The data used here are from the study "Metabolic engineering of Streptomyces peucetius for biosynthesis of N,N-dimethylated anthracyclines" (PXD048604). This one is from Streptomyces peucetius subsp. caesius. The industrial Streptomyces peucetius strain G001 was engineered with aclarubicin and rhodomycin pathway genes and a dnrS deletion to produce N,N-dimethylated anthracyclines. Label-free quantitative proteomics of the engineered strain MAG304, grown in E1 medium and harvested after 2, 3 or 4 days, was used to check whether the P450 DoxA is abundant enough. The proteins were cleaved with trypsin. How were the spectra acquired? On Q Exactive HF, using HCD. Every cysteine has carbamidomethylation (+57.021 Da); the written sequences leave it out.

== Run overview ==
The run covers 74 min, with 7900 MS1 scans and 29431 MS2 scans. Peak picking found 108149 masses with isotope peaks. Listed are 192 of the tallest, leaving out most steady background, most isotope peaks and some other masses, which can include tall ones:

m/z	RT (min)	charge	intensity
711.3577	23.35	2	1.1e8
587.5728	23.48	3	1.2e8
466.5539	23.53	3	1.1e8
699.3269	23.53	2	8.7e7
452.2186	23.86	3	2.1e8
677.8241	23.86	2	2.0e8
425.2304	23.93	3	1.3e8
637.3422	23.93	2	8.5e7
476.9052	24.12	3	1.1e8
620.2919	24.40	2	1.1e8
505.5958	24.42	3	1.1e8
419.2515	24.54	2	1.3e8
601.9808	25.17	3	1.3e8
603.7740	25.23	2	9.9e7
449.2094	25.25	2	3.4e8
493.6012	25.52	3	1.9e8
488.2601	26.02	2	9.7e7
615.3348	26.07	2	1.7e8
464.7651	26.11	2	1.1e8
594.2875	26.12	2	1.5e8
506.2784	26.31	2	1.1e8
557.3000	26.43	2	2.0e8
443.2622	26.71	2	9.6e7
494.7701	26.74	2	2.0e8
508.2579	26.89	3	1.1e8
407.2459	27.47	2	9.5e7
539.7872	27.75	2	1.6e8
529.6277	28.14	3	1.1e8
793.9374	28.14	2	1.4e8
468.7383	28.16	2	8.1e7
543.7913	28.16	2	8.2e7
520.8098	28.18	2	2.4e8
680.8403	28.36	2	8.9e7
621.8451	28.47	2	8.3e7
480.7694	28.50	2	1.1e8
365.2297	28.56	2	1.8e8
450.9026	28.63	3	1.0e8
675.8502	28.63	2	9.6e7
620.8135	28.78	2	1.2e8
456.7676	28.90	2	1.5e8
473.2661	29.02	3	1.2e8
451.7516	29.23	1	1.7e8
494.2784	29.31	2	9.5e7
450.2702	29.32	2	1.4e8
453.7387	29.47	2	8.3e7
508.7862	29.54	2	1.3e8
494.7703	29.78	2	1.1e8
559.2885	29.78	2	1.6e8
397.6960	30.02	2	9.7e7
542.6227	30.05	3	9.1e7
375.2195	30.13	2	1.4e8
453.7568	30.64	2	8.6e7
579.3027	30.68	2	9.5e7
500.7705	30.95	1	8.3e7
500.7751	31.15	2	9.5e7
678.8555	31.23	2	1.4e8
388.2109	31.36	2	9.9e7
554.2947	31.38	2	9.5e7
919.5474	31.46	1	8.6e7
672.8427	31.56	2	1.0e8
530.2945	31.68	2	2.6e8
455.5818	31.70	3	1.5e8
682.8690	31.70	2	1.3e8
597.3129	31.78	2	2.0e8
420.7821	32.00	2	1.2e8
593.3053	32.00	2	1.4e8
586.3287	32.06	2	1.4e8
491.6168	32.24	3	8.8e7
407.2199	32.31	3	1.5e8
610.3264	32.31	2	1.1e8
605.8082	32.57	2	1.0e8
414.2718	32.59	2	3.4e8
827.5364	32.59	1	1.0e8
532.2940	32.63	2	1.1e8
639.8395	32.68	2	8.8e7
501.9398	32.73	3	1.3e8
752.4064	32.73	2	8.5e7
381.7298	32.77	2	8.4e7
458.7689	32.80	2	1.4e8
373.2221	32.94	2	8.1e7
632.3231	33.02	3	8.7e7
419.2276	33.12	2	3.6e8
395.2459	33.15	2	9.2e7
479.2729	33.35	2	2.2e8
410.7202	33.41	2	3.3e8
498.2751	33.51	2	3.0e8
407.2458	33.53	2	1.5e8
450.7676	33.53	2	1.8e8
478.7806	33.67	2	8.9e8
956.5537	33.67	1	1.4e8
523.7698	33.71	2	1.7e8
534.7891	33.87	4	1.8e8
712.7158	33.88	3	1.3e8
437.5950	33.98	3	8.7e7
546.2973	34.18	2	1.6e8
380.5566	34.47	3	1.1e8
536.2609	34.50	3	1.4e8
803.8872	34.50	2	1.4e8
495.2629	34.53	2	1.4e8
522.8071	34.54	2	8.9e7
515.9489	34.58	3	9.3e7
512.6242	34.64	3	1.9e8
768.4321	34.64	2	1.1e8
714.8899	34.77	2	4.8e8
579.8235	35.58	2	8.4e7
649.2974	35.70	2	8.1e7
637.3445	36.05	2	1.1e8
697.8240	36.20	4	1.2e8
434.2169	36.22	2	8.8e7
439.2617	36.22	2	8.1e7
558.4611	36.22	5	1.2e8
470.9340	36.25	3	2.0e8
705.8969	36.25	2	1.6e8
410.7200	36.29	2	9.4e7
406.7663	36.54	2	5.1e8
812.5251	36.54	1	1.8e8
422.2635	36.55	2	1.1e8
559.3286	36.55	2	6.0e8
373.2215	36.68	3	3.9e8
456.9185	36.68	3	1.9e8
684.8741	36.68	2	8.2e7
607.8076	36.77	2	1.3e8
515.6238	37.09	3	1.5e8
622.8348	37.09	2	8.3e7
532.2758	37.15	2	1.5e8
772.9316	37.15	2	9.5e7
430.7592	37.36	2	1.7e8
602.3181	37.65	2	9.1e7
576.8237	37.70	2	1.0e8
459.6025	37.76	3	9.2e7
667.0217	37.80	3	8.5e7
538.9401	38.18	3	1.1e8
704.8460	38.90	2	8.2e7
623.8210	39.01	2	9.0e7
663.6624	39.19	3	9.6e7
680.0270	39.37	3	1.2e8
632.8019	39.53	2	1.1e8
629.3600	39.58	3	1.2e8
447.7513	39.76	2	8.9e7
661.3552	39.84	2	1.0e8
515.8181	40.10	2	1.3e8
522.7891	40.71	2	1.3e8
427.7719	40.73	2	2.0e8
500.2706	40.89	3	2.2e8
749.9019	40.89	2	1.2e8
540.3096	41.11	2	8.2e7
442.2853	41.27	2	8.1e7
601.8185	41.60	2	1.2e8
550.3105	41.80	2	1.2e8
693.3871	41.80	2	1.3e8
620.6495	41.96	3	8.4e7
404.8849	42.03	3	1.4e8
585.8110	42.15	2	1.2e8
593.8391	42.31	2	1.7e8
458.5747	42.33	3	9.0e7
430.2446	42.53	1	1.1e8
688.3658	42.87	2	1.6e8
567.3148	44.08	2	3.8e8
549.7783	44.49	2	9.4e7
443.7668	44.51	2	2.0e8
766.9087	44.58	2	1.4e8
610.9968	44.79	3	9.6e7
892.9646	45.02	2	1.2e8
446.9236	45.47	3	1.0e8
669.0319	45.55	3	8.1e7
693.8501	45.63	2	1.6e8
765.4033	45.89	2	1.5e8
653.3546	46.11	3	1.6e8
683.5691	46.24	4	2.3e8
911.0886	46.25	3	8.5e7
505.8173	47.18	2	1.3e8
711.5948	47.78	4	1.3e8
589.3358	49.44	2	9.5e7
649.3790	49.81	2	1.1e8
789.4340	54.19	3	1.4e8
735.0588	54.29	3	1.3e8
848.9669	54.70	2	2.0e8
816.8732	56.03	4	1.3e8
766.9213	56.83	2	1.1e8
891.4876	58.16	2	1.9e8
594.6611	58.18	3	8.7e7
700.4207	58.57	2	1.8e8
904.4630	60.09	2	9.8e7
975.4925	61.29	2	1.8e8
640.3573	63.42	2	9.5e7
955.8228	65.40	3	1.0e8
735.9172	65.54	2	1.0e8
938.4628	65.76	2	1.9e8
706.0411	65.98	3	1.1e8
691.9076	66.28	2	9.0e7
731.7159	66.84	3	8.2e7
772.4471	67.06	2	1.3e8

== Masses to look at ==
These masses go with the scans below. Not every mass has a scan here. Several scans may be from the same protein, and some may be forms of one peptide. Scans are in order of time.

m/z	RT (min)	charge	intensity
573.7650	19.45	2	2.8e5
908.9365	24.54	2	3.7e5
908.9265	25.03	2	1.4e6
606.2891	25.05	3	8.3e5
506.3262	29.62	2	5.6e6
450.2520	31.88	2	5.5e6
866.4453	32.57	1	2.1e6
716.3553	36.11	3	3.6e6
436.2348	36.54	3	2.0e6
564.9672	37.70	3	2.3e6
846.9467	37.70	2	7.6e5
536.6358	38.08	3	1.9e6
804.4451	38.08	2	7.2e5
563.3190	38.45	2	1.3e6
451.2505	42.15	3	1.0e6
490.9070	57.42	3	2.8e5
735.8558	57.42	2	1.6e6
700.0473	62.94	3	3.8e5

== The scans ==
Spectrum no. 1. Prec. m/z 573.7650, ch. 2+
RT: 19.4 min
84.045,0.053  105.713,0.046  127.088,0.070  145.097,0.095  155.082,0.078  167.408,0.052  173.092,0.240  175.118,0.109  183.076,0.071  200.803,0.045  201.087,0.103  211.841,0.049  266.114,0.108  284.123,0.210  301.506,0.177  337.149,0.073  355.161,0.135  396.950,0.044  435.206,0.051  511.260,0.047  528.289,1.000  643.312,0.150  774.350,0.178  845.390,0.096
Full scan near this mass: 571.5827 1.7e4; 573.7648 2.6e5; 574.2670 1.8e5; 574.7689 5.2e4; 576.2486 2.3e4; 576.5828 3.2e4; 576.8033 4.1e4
Hits: {"EATAMDPQQR": "very strong"}
From: Polyketide synthase (C4TAR0)
Annotated peaks: 84.045 -> imm(E-H2O), 173.092 -> a2, 175.118 -> y1, 183.076 -> b2-H2O, 201.087 -> b2, 284.123 -> b3-H2O, 355.161 -> b4-H2O, 511.260 -> y4-NH3, 528.289 -> y4, 643.312 -> y5, 774.350 -> y6, 845.390 -> y7

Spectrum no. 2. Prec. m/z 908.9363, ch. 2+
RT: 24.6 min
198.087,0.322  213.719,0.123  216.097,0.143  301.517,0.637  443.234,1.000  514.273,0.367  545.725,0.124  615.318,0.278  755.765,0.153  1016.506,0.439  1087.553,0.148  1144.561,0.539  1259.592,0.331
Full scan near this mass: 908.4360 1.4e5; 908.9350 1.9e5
Hits: {"GSAVNQDGASSNLTAPNGR selected as M+1": "strong"}
From: Polyketide synthase (C4TAR0)
Annotated peaks: 198.087 -> b3-H2O, 216.097 -> b3, 443.234 -> y4, 514.273 -> y5, 615.318 -> y6, 1016.506 -> y10, 1087.553 -> y11, 1144.561 -> y12, 1259.592 -> y13

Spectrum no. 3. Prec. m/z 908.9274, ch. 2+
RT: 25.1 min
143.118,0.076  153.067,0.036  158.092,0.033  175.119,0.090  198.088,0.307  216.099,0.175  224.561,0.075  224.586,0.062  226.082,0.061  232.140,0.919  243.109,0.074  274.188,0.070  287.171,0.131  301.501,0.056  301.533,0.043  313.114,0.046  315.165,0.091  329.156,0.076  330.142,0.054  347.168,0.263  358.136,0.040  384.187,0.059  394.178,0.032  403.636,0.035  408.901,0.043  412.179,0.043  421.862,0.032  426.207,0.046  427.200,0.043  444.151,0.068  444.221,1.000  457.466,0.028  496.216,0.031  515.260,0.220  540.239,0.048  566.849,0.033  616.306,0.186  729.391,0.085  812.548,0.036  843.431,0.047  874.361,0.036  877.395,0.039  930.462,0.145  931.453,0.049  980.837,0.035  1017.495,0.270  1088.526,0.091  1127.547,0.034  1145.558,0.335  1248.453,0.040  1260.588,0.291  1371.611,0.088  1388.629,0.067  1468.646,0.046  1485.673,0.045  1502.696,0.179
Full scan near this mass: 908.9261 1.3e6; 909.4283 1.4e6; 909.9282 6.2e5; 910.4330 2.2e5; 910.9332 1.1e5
Hits: {"GSAVNQDGASSNLTAPN[Deamidated]GR": "very strong"}
From: Polyketide synthase (C4TAR0)
Annotated peaks: 158.092 -> y1-NH3, 175.119 -> y1, 198.088 -> b3-H2O, 216.099 -> b3, 232.140 -> y2, 243.109 -> internal NQ, 287.171 -> a4, 315.165 -> b4, 329.156 -> y3-H2O, 330.142 -> y3-NH3, 347.168 -> y3, 358.136 -> internal NQD, 412.179 -> b5-NH3, 426.207 -> y4-H2O, 427.200 -> y4-NH3, 444.221 -> y4, 515.260 -> y5, 540.239 -> b6-NH3, 616.306 -> y6, 729.391 -> y7, 843.431 -> y8, 930.462 -> y9, 1017.495 -> y10, 1088.526 -> y11, 1127.547 -> y12-H2O, 1145.558 -> y12, 1260.588 -> y13, 1371.611 -> y14-NH3, 1388.629 -> y14, 1485.673 -> y15-NH3, 1502.696 -> y15

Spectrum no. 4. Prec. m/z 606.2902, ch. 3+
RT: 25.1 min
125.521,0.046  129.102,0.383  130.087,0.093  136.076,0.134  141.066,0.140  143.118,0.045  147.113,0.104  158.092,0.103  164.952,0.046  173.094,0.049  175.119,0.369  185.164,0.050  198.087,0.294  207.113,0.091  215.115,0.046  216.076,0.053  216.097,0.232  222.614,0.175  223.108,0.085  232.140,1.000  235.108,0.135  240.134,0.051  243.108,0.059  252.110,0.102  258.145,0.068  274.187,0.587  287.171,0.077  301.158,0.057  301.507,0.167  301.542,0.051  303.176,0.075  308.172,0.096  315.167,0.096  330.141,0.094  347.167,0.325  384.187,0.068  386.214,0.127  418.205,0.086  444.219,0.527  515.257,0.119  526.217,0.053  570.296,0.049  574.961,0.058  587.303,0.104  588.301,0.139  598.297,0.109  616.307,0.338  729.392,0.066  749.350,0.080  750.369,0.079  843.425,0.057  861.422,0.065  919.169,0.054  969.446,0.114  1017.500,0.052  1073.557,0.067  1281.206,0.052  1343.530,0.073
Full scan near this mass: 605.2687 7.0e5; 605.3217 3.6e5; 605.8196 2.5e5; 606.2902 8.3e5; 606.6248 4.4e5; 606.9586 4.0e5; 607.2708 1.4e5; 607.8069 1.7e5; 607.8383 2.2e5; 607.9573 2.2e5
The same neutral mass as scan 3, in a different charge state and at about the same time. Recurring here: that scan's y2, y3, y4, y5, y6, y7, y8 and y10.
Hits: {"GSAVNQDGASSNLTAPN[Deamidated]GR": "strong"}
From: Polyketide synthase (C4TAR0)
Annotated peaks: 158.092 -> y1-NH3, 173.094 -> internal TA, 175.119 -> y1, 198.087 -> b3-H2O, 215.115 -> y2-NH3, 216.097 -> b3, 222.614 -> y4(2+), 232.140 -> y2, 240.134 -> internal SAV-H2O, 243.108 -> internal NQ, 258.145 -> internal SAV, 287.171 -> a4, 315.167 -> b4, 330.141 -> y3-NH3, 347.167 -> y3, 444.219 -> y4, 515.257 -> y5, 598.297 -> y6-H2O, 616.307 -> y6, 729.392 -> y7, 843.425 -> y8, 1017.500 -> y10

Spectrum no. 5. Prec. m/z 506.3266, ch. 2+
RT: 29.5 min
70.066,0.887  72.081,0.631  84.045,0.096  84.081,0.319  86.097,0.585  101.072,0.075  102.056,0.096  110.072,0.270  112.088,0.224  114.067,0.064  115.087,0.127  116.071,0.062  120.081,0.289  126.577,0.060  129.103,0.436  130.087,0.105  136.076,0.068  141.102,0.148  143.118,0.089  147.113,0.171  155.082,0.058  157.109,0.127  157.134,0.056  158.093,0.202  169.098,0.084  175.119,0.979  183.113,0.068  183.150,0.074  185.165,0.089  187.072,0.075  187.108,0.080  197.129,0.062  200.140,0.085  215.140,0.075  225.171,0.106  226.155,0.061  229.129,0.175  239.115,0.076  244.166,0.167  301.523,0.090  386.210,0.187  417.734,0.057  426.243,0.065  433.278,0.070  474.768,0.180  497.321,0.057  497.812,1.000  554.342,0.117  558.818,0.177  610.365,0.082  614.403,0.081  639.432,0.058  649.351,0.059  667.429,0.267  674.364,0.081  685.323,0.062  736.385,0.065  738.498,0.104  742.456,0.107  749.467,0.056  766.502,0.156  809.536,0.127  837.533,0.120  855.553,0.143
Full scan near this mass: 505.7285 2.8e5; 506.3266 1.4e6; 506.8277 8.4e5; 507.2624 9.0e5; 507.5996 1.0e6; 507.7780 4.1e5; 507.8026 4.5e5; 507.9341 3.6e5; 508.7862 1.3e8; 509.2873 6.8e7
Hits: {"RLQGVLVAR": "very strong"}
From: ATP phosphoribosyltransferase (hisG, A0ABY6I4W2)
Annotated peaks: 72.081 -> imm(V), 84.045 -> imm(Q-NH3), 86.097 -> imm(L/I), 101.072 -> imm(Q), 112.088 -> imm(R-NH3), 157.109 -> y1-H2O, 158.093 -> y1-NH3, 175.119 -> y1, 229.129 -> y2-NH3, 497.321 -> parent-H2O(2+), 497.812 -> parent-NH3(2+), 554.342 -> b5, 614.403 -> y6, 639.432 -> a6, 667.429 -> b6, 738.498 -> a7, 742.456 -> y7, 749.467 -> b7-NH3, 766.502 -> b7, 809.536 -> a8, 837.533 -> b8, 855.553 -> y8

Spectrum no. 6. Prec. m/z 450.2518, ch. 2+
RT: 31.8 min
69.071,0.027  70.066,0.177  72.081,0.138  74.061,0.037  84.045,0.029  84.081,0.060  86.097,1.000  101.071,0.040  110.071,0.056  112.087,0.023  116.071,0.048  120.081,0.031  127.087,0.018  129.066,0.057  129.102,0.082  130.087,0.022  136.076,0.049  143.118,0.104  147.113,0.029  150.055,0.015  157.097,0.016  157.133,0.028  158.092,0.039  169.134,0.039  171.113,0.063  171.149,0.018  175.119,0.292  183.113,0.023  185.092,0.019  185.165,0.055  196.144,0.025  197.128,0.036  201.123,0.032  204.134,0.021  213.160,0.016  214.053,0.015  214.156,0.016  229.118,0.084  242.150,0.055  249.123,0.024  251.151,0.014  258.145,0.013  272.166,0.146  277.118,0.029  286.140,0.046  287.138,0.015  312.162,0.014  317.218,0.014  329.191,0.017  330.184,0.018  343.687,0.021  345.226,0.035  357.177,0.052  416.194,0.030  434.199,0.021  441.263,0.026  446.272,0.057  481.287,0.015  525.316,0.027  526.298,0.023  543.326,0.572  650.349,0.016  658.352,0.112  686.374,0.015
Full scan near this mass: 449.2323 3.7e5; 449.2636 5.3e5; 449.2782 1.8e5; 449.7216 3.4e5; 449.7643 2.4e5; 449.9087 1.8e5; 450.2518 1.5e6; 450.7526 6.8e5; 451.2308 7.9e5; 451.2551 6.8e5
Hits: {"AGIDPTGLR": "strong", "AGIDPVTAR": "very weak", "AGIDPATVR": "very weak"}
More than one peptide fits the precursor and some of the fragments.
From: Polyketide synthase (C4TAR0)
Annotated peaks for the first candidate: 70.066 -> imm(P), 74.061 -> imm(T), 86.097 -> imm(L/I), 101.071 -> a2, 112.087 -> imm(R-NH3), 129.066 -> b2, 143.118 -> internal GI-CO, 158.092 -> y1-NH3, 171.113 -> internal GI, 175.119 -> y1, 201.123 -> internal ID-CO, 214.156 -> a3, 229.118 -> internal ID, 242.150 -> b3, 272.166 -> y5(2+), 286.140 -> internal GID, 345.226 -> y3, 357.177 -> b4, 446.272 -> y4, 525.316 -> y5-H2O, 526.298 -> y5-NH3, 543.326 -> y5, 658.352 -> y6

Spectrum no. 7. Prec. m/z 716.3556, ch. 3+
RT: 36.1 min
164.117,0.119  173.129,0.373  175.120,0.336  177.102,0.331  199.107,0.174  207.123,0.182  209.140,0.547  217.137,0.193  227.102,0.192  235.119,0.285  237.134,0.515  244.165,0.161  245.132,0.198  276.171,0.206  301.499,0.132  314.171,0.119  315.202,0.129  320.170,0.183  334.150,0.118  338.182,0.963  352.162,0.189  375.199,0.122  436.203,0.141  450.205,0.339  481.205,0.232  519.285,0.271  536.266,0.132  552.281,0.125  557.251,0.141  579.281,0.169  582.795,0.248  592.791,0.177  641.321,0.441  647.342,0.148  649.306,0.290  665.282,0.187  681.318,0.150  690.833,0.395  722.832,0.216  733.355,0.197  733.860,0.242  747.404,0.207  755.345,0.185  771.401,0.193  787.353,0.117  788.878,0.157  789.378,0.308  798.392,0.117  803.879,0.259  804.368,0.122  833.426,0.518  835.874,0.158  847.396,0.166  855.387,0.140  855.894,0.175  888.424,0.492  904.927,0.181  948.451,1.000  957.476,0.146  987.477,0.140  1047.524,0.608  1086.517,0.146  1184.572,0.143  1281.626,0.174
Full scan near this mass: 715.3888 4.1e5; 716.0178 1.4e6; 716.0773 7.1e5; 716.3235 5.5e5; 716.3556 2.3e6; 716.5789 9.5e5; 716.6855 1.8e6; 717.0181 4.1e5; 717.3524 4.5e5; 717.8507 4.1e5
Hits: {"TVHVDEPSPHVDWQSGTVR selected as M+1": "strong"}
From: Polyketide synthase (C4TAR0)
Annotated peaks: 173.129 -> a2, 175.120 -> y1, 199.107 -> internal EP-CO, 207.123 -> internal PH-CO, 209.140 -> internal VH-CO, 227.102 -> internal EP, 235.119 -> internal PH, 237.134 -> internal VH, 320.170 -> b3-H2O, 338.182 -> b3, 352.162 -> internal HVD, 481.205 -> internal HVDE, 519.285 -> y5, 552.281 -> b5, 592.791 -> y10(2+), 641.321 -> y11(2+), 647.342 -> y6, 649.306 -> y17(3+), 681.318 -> b6, 733.355 -> y13(2+), 733.860 -> y13(2+) iso1, 788.878 -> y14-H2O(2+), 789.378 -> y14-NH3(2+), 833.426 -> y7, 847.396 -> b8-H2O, 855.387 -> y15(2+), 855.894 -> y15(2+) iso1, 904.927 -> y16(2+), 948.451 -> y8, 1047.524 -> y9, 1184.572 -> y10, 1281.626 -> y11

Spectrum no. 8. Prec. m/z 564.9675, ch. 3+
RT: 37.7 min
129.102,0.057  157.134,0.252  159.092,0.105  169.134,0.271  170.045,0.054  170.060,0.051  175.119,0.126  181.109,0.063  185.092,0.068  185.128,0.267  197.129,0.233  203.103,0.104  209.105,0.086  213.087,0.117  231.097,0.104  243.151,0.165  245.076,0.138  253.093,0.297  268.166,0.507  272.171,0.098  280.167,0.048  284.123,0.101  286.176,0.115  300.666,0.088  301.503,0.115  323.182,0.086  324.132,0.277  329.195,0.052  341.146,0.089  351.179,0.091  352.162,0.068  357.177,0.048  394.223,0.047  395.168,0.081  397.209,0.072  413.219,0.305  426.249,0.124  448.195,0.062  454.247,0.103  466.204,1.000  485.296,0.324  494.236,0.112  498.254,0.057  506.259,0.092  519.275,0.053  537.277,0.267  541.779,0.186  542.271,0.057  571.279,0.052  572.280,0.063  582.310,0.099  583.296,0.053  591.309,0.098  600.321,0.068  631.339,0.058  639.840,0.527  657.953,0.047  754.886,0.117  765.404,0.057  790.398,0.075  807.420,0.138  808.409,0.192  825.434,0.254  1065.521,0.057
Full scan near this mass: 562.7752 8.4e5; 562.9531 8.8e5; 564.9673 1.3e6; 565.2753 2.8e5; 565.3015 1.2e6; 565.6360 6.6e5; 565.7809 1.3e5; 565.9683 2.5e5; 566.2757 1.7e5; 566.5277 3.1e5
Hits: {"LATEPVAWPQN[Deamidated]GRPR": "very strong"}
From: Polyketide synthase (C4TAR0)
Annotated peaks: 157.134 -> a2, 159.092 -> imm(W), 169.134 -> internal PV-CO, 175.119 -> y1, 185.128 -> b2, 197.129 -> internal PV, 203.103 -> internal TE-CO, 213.087 -> internal TE-H2O, 231.097 -> internal TE, 243.151 -> y4(2+), 268.166 -> b3-H2O, 272.171 -> y2, 286.176 -> b3, 300.666 -> y5(2+), 341.146 -> internal PQN[Deamidated], 397.209 -> b4-H2O, 413.219 -> y7(2+), 454.247 -> internal PVAW, 485.296 -> y4, 506.259 -> y8(2+), 541.779 -> y9(2+), 583.296 -> y5-NH3, 591.309 -> y10(2+), 600.321 -> y5, 639.840 -> y11(2+), 754.886 -> y13(2+), 790.398 -> y14(2+), 808.409 -> y7-NH3, 825.434 -> y7, 1065.521 -> y9-NH3

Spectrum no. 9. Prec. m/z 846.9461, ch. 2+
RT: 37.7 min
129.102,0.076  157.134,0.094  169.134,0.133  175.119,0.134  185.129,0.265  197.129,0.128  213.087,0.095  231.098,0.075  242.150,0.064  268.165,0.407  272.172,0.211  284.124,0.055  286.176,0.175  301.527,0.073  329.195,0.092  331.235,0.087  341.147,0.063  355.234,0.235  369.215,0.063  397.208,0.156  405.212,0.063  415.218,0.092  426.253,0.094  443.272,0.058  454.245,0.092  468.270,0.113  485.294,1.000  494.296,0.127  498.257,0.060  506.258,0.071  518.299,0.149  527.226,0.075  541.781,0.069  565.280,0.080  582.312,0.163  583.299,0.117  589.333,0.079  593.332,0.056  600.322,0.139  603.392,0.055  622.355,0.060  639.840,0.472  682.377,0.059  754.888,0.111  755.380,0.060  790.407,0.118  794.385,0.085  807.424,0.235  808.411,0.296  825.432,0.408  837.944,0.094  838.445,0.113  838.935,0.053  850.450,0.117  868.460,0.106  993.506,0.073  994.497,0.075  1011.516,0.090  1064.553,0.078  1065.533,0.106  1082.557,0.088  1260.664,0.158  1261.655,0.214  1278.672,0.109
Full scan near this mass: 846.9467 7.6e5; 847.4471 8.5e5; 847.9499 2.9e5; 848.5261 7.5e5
The same neutral mass as scan 8, in a different charge state and at about the same time. Shared peaks include scan 8's y4, y5, y7, y8(2+), y9(2+), y11(2+), y13(2+) and y14(2+).
Hits: {"LATEPVAWPQN[Deamidated]GRPR": "very strong"}
From: Polyketide synthase (C4TAR0)
Annotated peaks: 157.134 -> a2, 169.134 -> internal PV-CO, 175.119 -> y1, 185.129 -> b2, 197.129 -> internal PV, 213.087 -> internal TE-H2O, 231.098 -> internal TE, 268.165 -> b3-H2O, 272.172 -> y2, 286.176 -> b3, 341.147 -> internal PQN[Deamidated], 397.208 -> b4-H2O, 415.218 -> b4, 454.245 -> internal PVAW, 468.270 -> y4-NH3, 485.294 -> y4, 506.258 -> y8(2+), 527.226 -> internal WPQN[Deamidated], 541.781 -> y9(2+), 583.299 -> y5-NH3, 593.332 -> b6-H2O, 600.322 -> y5, 639.840 -> y11(2+), 682.377 -> b7, 754.888 -> y13(2+), 790.407 -> y14(2+), 808.411 -> y7-NH3, 825.432 -> y7, 837.944 -> parent-H2O(2+), 838.445 -> parent-H2O(2+) iso1, 850.450 -> b8-H2O, 868.460 -> b8, 994.497 -> y8-NH3, 1011.516 -> y8, 1065.533 -> y9-NH3, 1082.557 -> y9, 1261.655 -> y11-NH3, 1278.672 -> y11

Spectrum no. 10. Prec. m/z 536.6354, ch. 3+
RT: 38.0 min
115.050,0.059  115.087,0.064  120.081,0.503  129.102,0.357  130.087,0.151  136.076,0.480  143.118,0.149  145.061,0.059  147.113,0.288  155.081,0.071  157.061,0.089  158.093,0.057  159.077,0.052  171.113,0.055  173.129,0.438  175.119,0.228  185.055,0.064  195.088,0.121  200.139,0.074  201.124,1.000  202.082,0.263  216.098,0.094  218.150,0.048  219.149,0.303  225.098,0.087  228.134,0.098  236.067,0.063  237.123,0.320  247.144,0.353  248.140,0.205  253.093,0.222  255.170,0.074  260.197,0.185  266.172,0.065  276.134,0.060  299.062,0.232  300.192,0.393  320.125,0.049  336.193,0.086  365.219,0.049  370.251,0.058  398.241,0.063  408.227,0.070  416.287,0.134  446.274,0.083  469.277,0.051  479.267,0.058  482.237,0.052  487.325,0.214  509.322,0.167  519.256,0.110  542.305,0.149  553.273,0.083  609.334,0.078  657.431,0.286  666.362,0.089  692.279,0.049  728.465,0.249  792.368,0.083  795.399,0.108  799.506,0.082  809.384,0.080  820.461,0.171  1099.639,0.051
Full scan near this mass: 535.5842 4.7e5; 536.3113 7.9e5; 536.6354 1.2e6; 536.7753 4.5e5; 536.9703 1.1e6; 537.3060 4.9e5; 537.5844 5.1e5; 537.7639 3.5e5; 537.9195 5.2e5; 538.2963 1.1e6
Hits: {"SNIGHTQAAAGLAGVIK": "very strong"}
From: Polyketide synthase (C4TAR0)
Annotated peaks: 129.102 -> y1-H2O, 130.087 -> y1-NH3, 147.113 -> y1, 185.055 -> b2-NH3, 202.082 -> b2, 228.134 -> internal AGV, 260.197 -> y2, 416.287 -> y4, 487.325 -> y5, 657.431 -> y7, 728.465 -> y8, 792.368 -> b8-NH3, 799.506 -> y9, 809.384 -> b8, 1099.639 -> y12

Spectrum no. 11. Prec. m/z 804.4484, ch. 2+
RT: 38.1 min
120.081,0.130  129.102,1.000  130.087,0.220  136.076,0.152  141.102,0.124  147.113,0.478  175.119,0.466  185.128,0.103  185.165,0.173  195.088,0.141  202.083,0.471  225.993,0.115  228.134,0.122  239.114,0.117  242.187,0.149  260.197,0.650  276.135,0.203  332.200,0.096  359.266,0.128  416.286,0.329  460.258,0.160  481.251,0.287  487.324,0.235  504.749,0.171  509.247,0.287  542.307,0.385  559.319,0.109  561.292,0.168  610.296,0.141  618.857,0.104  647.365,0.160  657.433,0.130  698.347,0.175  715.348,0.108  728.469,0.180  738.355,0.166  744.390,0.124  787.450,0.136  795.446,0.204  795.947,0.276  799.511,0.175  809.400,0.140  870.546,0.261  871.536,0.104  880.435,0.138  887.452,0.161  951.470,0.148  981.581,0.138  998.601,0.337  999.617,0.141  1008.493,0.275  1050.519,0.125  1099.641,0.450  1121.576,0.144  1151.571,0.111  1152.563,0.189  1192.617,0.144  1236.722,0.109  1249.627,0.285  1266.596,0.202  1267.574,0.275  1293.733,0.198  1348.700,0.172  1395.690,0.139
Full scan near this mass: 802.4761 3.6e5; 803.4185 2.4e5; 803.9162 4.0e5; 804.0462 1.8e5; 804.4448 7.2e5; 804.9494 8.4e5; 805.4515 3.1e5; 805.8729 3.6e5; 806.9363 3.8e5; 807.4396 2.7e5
Same neutral mass as scan 10, in a different charge state and at about the same time. The peaks in common include that scan's y1, y2, y4, y5, y7, y8, y9 and y12.
Hits: {"SNIGHTQAAAGLAGVIK": "very strong"}
From: Polyketide synthase (C4TAR0)
Annotated peaks: 129.102 -> y1-H2O, 130.087 -> y1-NH3, 147.113 -> y1, 185.128 -> internal LA, 195.088 -> internal GH, 202.083 -> b2, 228.134 -> internal NI, 239.114 -> internal HT, 242.187 -> y2-H2O, 260.197 -> y2, 359.266 -> y3, 416.286 -> y4, 481.251 -> a5, 487.324 -> y5, 504.749 -> b11(2+), 509.247 -> b5, 561.292 -> b12(2+), 610.296 -> b6, 618.857 -> y13(2+), 647.365 -> y14(2+), 657.433 -> y7, 728.469 -> y8, 738.355 -> b7, 795.446 -> parent-H2O(2+), 795.947 -> parent-NH3(2+), 799.511 -> y9, 809.400 -> b8, 870.546 -> y10, 880.435 -> b9, 951.470 -> b10, 981.581 -> y11-NH3, 998.601 -> y11, 1008.493 -> b11, 1099.641 -> y12, 1121.576 -> b12, 1192.617 -> b13, 1236.722 -> y13, 1249.627 -> b14, 1293.733 -> y14, 1348.700 -> b15

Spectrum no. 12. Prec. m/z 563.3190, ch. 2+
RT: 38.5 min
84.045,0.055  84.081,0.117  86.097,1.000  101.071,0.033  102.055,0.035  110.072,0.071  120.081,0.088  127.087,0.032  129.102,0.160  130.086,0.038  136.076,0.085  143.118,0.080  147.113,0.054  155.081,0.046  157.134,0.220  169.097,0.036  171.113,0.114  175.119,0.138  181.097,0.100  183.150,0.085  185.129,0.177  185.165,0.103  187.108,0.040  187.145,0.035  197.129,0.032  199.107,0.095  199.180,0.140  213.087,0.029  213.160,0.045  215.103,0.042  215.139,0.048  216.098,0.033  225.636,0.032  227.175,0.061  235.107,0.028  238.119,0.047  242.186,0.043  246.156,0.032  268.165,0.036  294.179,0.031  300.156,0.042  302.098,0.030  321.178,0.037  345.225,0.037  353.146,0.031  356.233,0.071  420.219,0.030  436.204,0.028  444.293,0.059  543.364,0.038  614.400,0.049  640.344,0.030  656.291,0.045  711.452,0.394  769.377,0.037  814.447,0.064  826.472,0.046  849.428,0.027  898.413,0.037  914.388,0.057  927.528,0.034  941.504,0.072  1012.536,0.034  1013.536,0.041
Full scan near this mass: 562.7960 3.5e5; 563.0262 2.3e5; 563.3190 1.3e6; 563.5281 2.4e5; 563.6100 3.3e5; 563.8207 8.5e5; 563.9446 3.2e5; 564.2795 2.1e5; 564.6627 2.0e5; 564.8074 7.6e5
Hits: {"IADDPAVVGLR": "very strong"}
Annotated peaks: 86.097 -> imm(L/I), 143.118 -> internal AV-CO, 157.134 -> a2, 169.097 -> internal PA, 171.113 -> internal AV, 175.119 -> y1, 185.129 -> b2, 213.087 -> internal DP, 268.165 -> internal PAV, 300.156 -> b3, 302.098 -> internal ADD, 345.225 -> y3, 356.233 -> y7(2+), 444.293 -> y4, 543.364 -> y5, 614.400 -> y6, 711.452 -> y7, 826.472 -> y8, 941.504 -> y9, 1012.536 -> y10, 1013.536 -> y10 iso1

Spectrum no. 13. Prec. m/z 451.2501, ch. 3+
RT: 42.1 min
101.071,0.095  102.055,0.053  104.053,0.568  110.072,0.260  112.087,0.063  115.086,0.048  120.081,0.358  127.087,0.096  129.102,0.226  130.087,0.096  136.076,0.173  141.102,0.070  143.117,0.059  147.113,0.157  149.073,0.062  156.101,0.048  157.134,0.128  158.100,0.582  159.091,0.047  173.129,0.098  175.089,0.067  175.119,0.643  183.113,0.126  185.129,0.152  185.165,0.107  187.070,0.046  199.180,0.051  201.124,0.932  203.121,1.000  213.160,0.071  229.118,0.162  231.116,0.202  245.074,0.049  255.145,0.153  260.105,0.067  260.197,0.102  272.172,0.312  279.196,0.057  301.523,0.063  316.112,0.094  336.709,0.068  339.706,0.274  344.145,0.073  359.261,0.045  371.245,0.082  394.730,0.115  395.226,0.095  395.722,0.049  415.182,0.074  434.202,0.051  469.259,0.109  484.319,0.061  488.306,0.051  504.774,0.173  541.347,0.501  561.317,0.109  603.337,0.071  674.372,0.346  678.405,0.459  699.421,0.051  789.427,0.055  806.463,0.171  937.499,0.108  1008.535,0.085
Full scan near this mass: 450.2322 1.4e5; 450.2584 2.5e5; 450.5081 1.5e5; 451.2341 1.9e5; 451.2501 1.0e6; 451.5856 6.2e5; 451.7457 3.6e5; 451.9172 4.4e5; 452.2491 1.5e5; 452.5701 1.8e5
Hits: {"MVLAMQHGLVPR": "very strong"}
From: Polyketide synthase (C4TAR0)
Annotated peaks: 101.071 -> imm(Q), 104.053 -> imm(M), 110.072 -> imm(H), 112.087 -> imm(R-NH3), 157.134 -> internal LA-CO, 175.119 -> y1, 185.129 -> internal LA, 185.165 -> internal VL-CO, 203.121 -> a2, 213.160 -> internal VL, 231.116 -> b2, 255.145 -> y2-NH3, 260.105 -> internal MQ, 272.172 -> y2, 339.706 -> y6(2+), 395.226 -> y7-NH3(2+), 469.259 -> y8(2+), 484.319 -> y4, 504.774 -> y9(2+), 541.347 -> y5, 561.317 -> y10(2+), 678.405 -> y6, 806.463 -> y7, 937.499 -> y8, 1008.535 -> y9
Apparently also in the isolation window: DLADEVLK, charge 2, m/z 451.75; its peaks: 147.113 -> y1, 229.118 -> b2, 260.197 -> y2, 415.182 -> b4, 488.306 -> y4, 603.337 -> y5, 674.372 -> y6

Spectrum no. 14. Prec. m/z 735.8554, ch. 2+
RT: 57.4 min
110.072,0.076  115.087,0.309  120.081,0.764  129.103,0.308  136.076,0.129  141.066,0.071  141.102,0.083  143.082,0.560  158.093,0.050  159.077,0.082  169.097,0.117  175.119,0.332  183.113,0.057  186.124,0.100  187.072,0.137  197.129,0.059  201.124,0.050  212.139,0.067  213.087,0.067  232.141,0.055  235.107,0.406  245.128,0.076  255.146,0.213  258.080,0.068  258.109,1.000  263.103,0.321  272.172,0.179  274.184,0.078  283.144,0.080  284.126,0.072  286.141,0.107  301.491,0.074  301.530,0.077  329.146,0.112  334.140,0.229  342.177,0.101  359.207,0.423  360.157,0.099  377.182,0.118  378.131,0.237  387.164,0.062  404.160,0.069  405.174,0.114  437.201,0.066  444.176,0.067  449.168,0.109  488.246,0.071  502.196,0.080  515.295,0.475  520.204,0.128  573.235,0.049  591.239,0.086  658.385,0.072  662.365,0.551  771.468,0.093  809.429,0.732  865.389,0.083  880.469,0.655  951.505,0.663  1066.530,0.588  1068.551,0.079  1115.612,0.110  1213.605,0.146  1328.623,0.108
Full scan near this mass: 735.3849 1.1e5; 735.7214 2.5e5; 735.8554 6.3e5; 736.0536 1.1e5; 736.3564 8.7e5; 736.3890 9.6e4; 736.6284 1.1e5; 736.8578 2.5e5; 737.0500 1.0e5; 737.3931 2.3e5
Hits: {"AADFDAAFFGVSPR": "very strong"}
From: Polyketide synthase (C4TAR0)
Annotated peaks: 115.087 -> a2, 120.081 -> imm(F), 143.082 -> b2, 158.093 -> y1-NH3, 159.077 -> internal AD-CO, 175.119 -> y1, 187.072 -> internal AD, 235.107 -> internal DF-CO, 255.146 -> y2-NH3, 258.109 -> b3, 263.103 -> internal DF, 272.172 -> y2, 334.140 -> internal ADF, 342.177 -> y3-NH3, 359.207 -> y3, 377.182 -> a4, 378.131 -> internal DFD, 387.164 -> b4-H2O, 405.174 -> b4, 449.168 -> internal ADFD, 502.196 -> b5-H2O, 515.295 -> y5, 520.204 -> b5, 573.235 -> b6-H2O, 591.239 -> b6, 662.365 -> y6, 809.429 -> y7, 880.469 -> y8, 951.505 -> y9, 1066.530 -> y10, 1213.605 -> y11, 1328.623 -> y12

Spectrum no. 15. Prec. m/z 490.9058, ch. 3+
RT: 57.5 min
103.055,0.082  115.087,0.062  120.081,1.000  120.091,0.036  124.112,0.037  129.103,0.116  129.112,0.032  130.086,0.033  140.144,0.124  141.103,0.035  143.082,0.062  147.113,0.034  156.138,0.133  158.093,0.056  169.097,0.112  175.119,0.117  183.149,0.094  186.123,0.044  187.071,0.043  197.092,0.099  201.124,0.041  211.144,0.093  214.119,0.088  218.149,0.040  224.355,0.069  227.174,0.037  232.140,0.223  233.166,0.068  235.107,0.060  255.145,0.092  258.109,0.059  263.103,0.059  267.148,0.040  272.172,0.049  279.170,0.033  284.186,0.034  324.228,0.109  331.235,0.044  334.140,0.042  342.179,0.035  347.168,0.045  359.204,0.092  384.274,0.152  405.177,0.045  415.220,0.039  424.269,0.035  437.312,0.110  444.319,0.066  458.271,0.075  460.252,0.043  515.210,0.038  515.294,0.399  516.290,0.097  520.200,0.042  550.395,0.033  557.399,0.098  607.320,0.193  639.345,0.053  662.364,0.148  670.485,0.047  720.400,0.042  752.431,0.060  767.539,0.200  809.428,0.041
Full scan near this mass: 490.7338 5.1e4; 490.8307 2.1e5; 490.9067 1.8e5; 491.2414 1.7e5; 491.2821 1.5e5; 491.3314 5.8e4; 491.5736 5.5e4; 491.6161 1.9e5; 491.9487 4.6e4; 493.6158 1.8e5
The same neutral mass as scan 14, at another charge and at about the same time. Shared peaks include that scan's b4, b5, y1, y2, y3, y5, y6 and y7.
Hits: {"AADFDAAFFGVSPR": "very strong"}
From: Polyketide synthase (C4TAR0)
Annotated peaks: 115.087 -> a2, 120.081 -> imm(F), 129.112 -> imm(R), 143.082 -> b2, 158.093 -> y1-NH3, 175.119 -> y1, 187.071 -> internal AD, 235.107 -> internal DF-CO, 255.145 -> y2-NH3, 258.109 -> b3, 263.103 -> internal DF, 272.172 -> y2, 334.140 -> internal ADF, 342.179 -> y3-NH3, 359.204 -> y3, 405.177 -> b4, 458.271 -> y4, 515.294 -> y5, 520.200 -> b5, 662.364 -> y6, 809.428 -> y7
Apparently also in the isolation window: VNPLLLIAK, charge 2, m/z 490.83; its peaks: 147.113 -> y1, 214.119 -> b2, 218.149 -> y2, 331.235 -> y3, 444.319 -> y4, 557.399 -> y5, 670.485 -> y6, 767.539 -> y7

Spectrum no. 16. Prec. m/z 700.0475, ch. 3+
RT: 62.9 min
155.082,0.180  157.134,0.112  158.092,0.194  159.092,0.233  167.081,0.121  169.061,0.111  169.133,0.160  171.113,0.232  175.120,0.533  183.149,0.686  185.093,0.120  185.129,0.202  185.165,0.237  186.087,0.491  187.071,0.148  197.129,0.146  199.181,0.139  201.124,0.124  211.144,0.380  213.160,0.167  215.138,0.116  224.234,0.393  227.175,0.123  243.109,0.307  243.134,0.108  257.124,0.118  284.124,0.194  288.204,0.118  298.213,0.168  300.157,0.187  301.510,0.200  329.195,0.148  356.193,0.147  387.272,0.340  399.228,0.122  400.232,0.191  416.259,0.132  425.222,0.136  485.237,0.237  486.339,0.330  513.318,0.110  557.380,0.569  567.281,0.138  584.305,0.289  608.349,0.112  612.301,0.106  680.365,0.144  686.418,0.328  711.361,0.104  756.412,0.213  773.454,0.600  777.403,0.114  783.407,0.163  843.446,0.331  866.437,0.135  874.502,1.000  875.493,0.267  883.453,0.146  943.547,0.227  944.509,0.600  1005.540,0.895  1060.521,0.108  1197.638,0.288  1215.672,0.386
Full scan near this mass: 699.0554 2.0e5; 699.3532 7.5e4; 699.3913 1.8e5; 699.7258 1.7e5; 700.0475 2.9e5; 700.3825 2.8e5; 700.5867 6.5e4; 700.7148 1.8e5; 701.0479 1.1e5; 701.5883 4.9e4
Hits: {"NAGLEVIGEPIMTSEAVVIR": "very strong"}
From: ATP phosphoribosyltransferase (hisG, A0ABY6I4W2)
Annotated peaks: 158.092 -> a2, 169.061 -> b2-NH3, 171.113 -> internal GL, 175.120 -> y1, 183.149 -> internal PI-CO, 185.165 -> internal VI-CO, 186.087 -> b2, 187.071 -> internal GE, 211.144 -> internal PI, 213.160 -> internal VI, 215.138 -> internal LE-CO, 243.109 -> b3, 243.134 -> internal LE, 284.124 -> internal GEP, 288.204 -> y2, 300.157 -> internal GLE, 356.193 -> b4, 387.272 -> y3, 399.228 -> internal GLEV, 485.237 -> b5, 486.339 -> y4, 557.380 -> y5, 567.281 -> b6-NH3, 584.305 -> b6, 608.349 -> y11(2+), 680.365 -> b7-NH3, 686.418 -> y6, 773.454 -> y7, 874.502 -> y8, 883.453 -> b9, 1005.540 -> y9, 1215.672 -> y11

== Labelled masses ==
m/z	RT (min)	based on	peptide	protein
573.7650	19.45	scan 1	EATAMDPQQR	Polyketide synthase (C4TAR0)
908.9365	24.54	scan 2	GSAVNQDGASSNLTAPNGR selected as M+1	Polyketide synthase (C4TAR0)
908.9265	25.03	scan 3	GSAVNQDGASSNLTAPN[Deamidated]GR	Polyketide synthase (C4TAR0)
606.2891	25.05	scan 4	GSAVNQDGASSNLTAPN[Deamidated]GR	Polyketide synthase (C4TAR0)
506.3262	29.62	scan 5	RLQGVLVAR	hisG
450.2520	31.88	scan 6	AGIDPTGLR	Polyketide synthase (C4TAR0)
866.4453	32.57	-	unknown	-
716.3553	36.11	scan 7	TVHVDEPSPHVDWQSGTVR selected as M+1	Polyketide synthase (C4TAR0)
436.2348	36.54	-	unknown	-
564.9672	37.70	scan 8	LATEPVAWPQN[Deamidated]GRPR	Polyketide synthase (C4TAR0)
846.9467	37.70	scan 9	LATEPVAWPQN[Deamidated]GRPR	Polyketide synthase (C4TAR0)
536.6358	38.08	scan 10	SNIGHTQAAAGLAGVIK	Polyketide synthase (C4TAR0)
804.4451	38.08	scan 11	SNIGHTQAAAGLAGVIK	Polyketide synthase (C4TAR0)
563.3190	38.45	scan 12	IADDPAVVGLR	-
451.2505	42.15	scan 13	MVLAMQHGLVPR	Polyketide synthase (C4TAR0)
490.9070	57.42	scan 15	AADFDAAFFGVSPR	Polyketide synthase (C4TAR0)
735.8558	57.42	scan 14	AADFDAAFFGVSPR	Polyketide synthase (C4TAR0)
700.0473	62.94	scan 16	NAGLEVIGEPIMTSEAVVIR	hisG

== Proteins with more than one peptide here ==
- Scans 1, 2, 3, 4, 6, 7, 8, 9, 10, 11, 13, 14 and 15: 8 peptides of Polyketide synthase (C4TAR0). These scans cover residues 26-49, 62-70, 221-239 and 301-363 of its 366 residues.
- Scans 5 and 16: 2 peptides of ATP phosphoribosyltransferase (hisG, A0ABY6I4W2). These scans cover residues 164-183 and 200-208 of its 282 residues.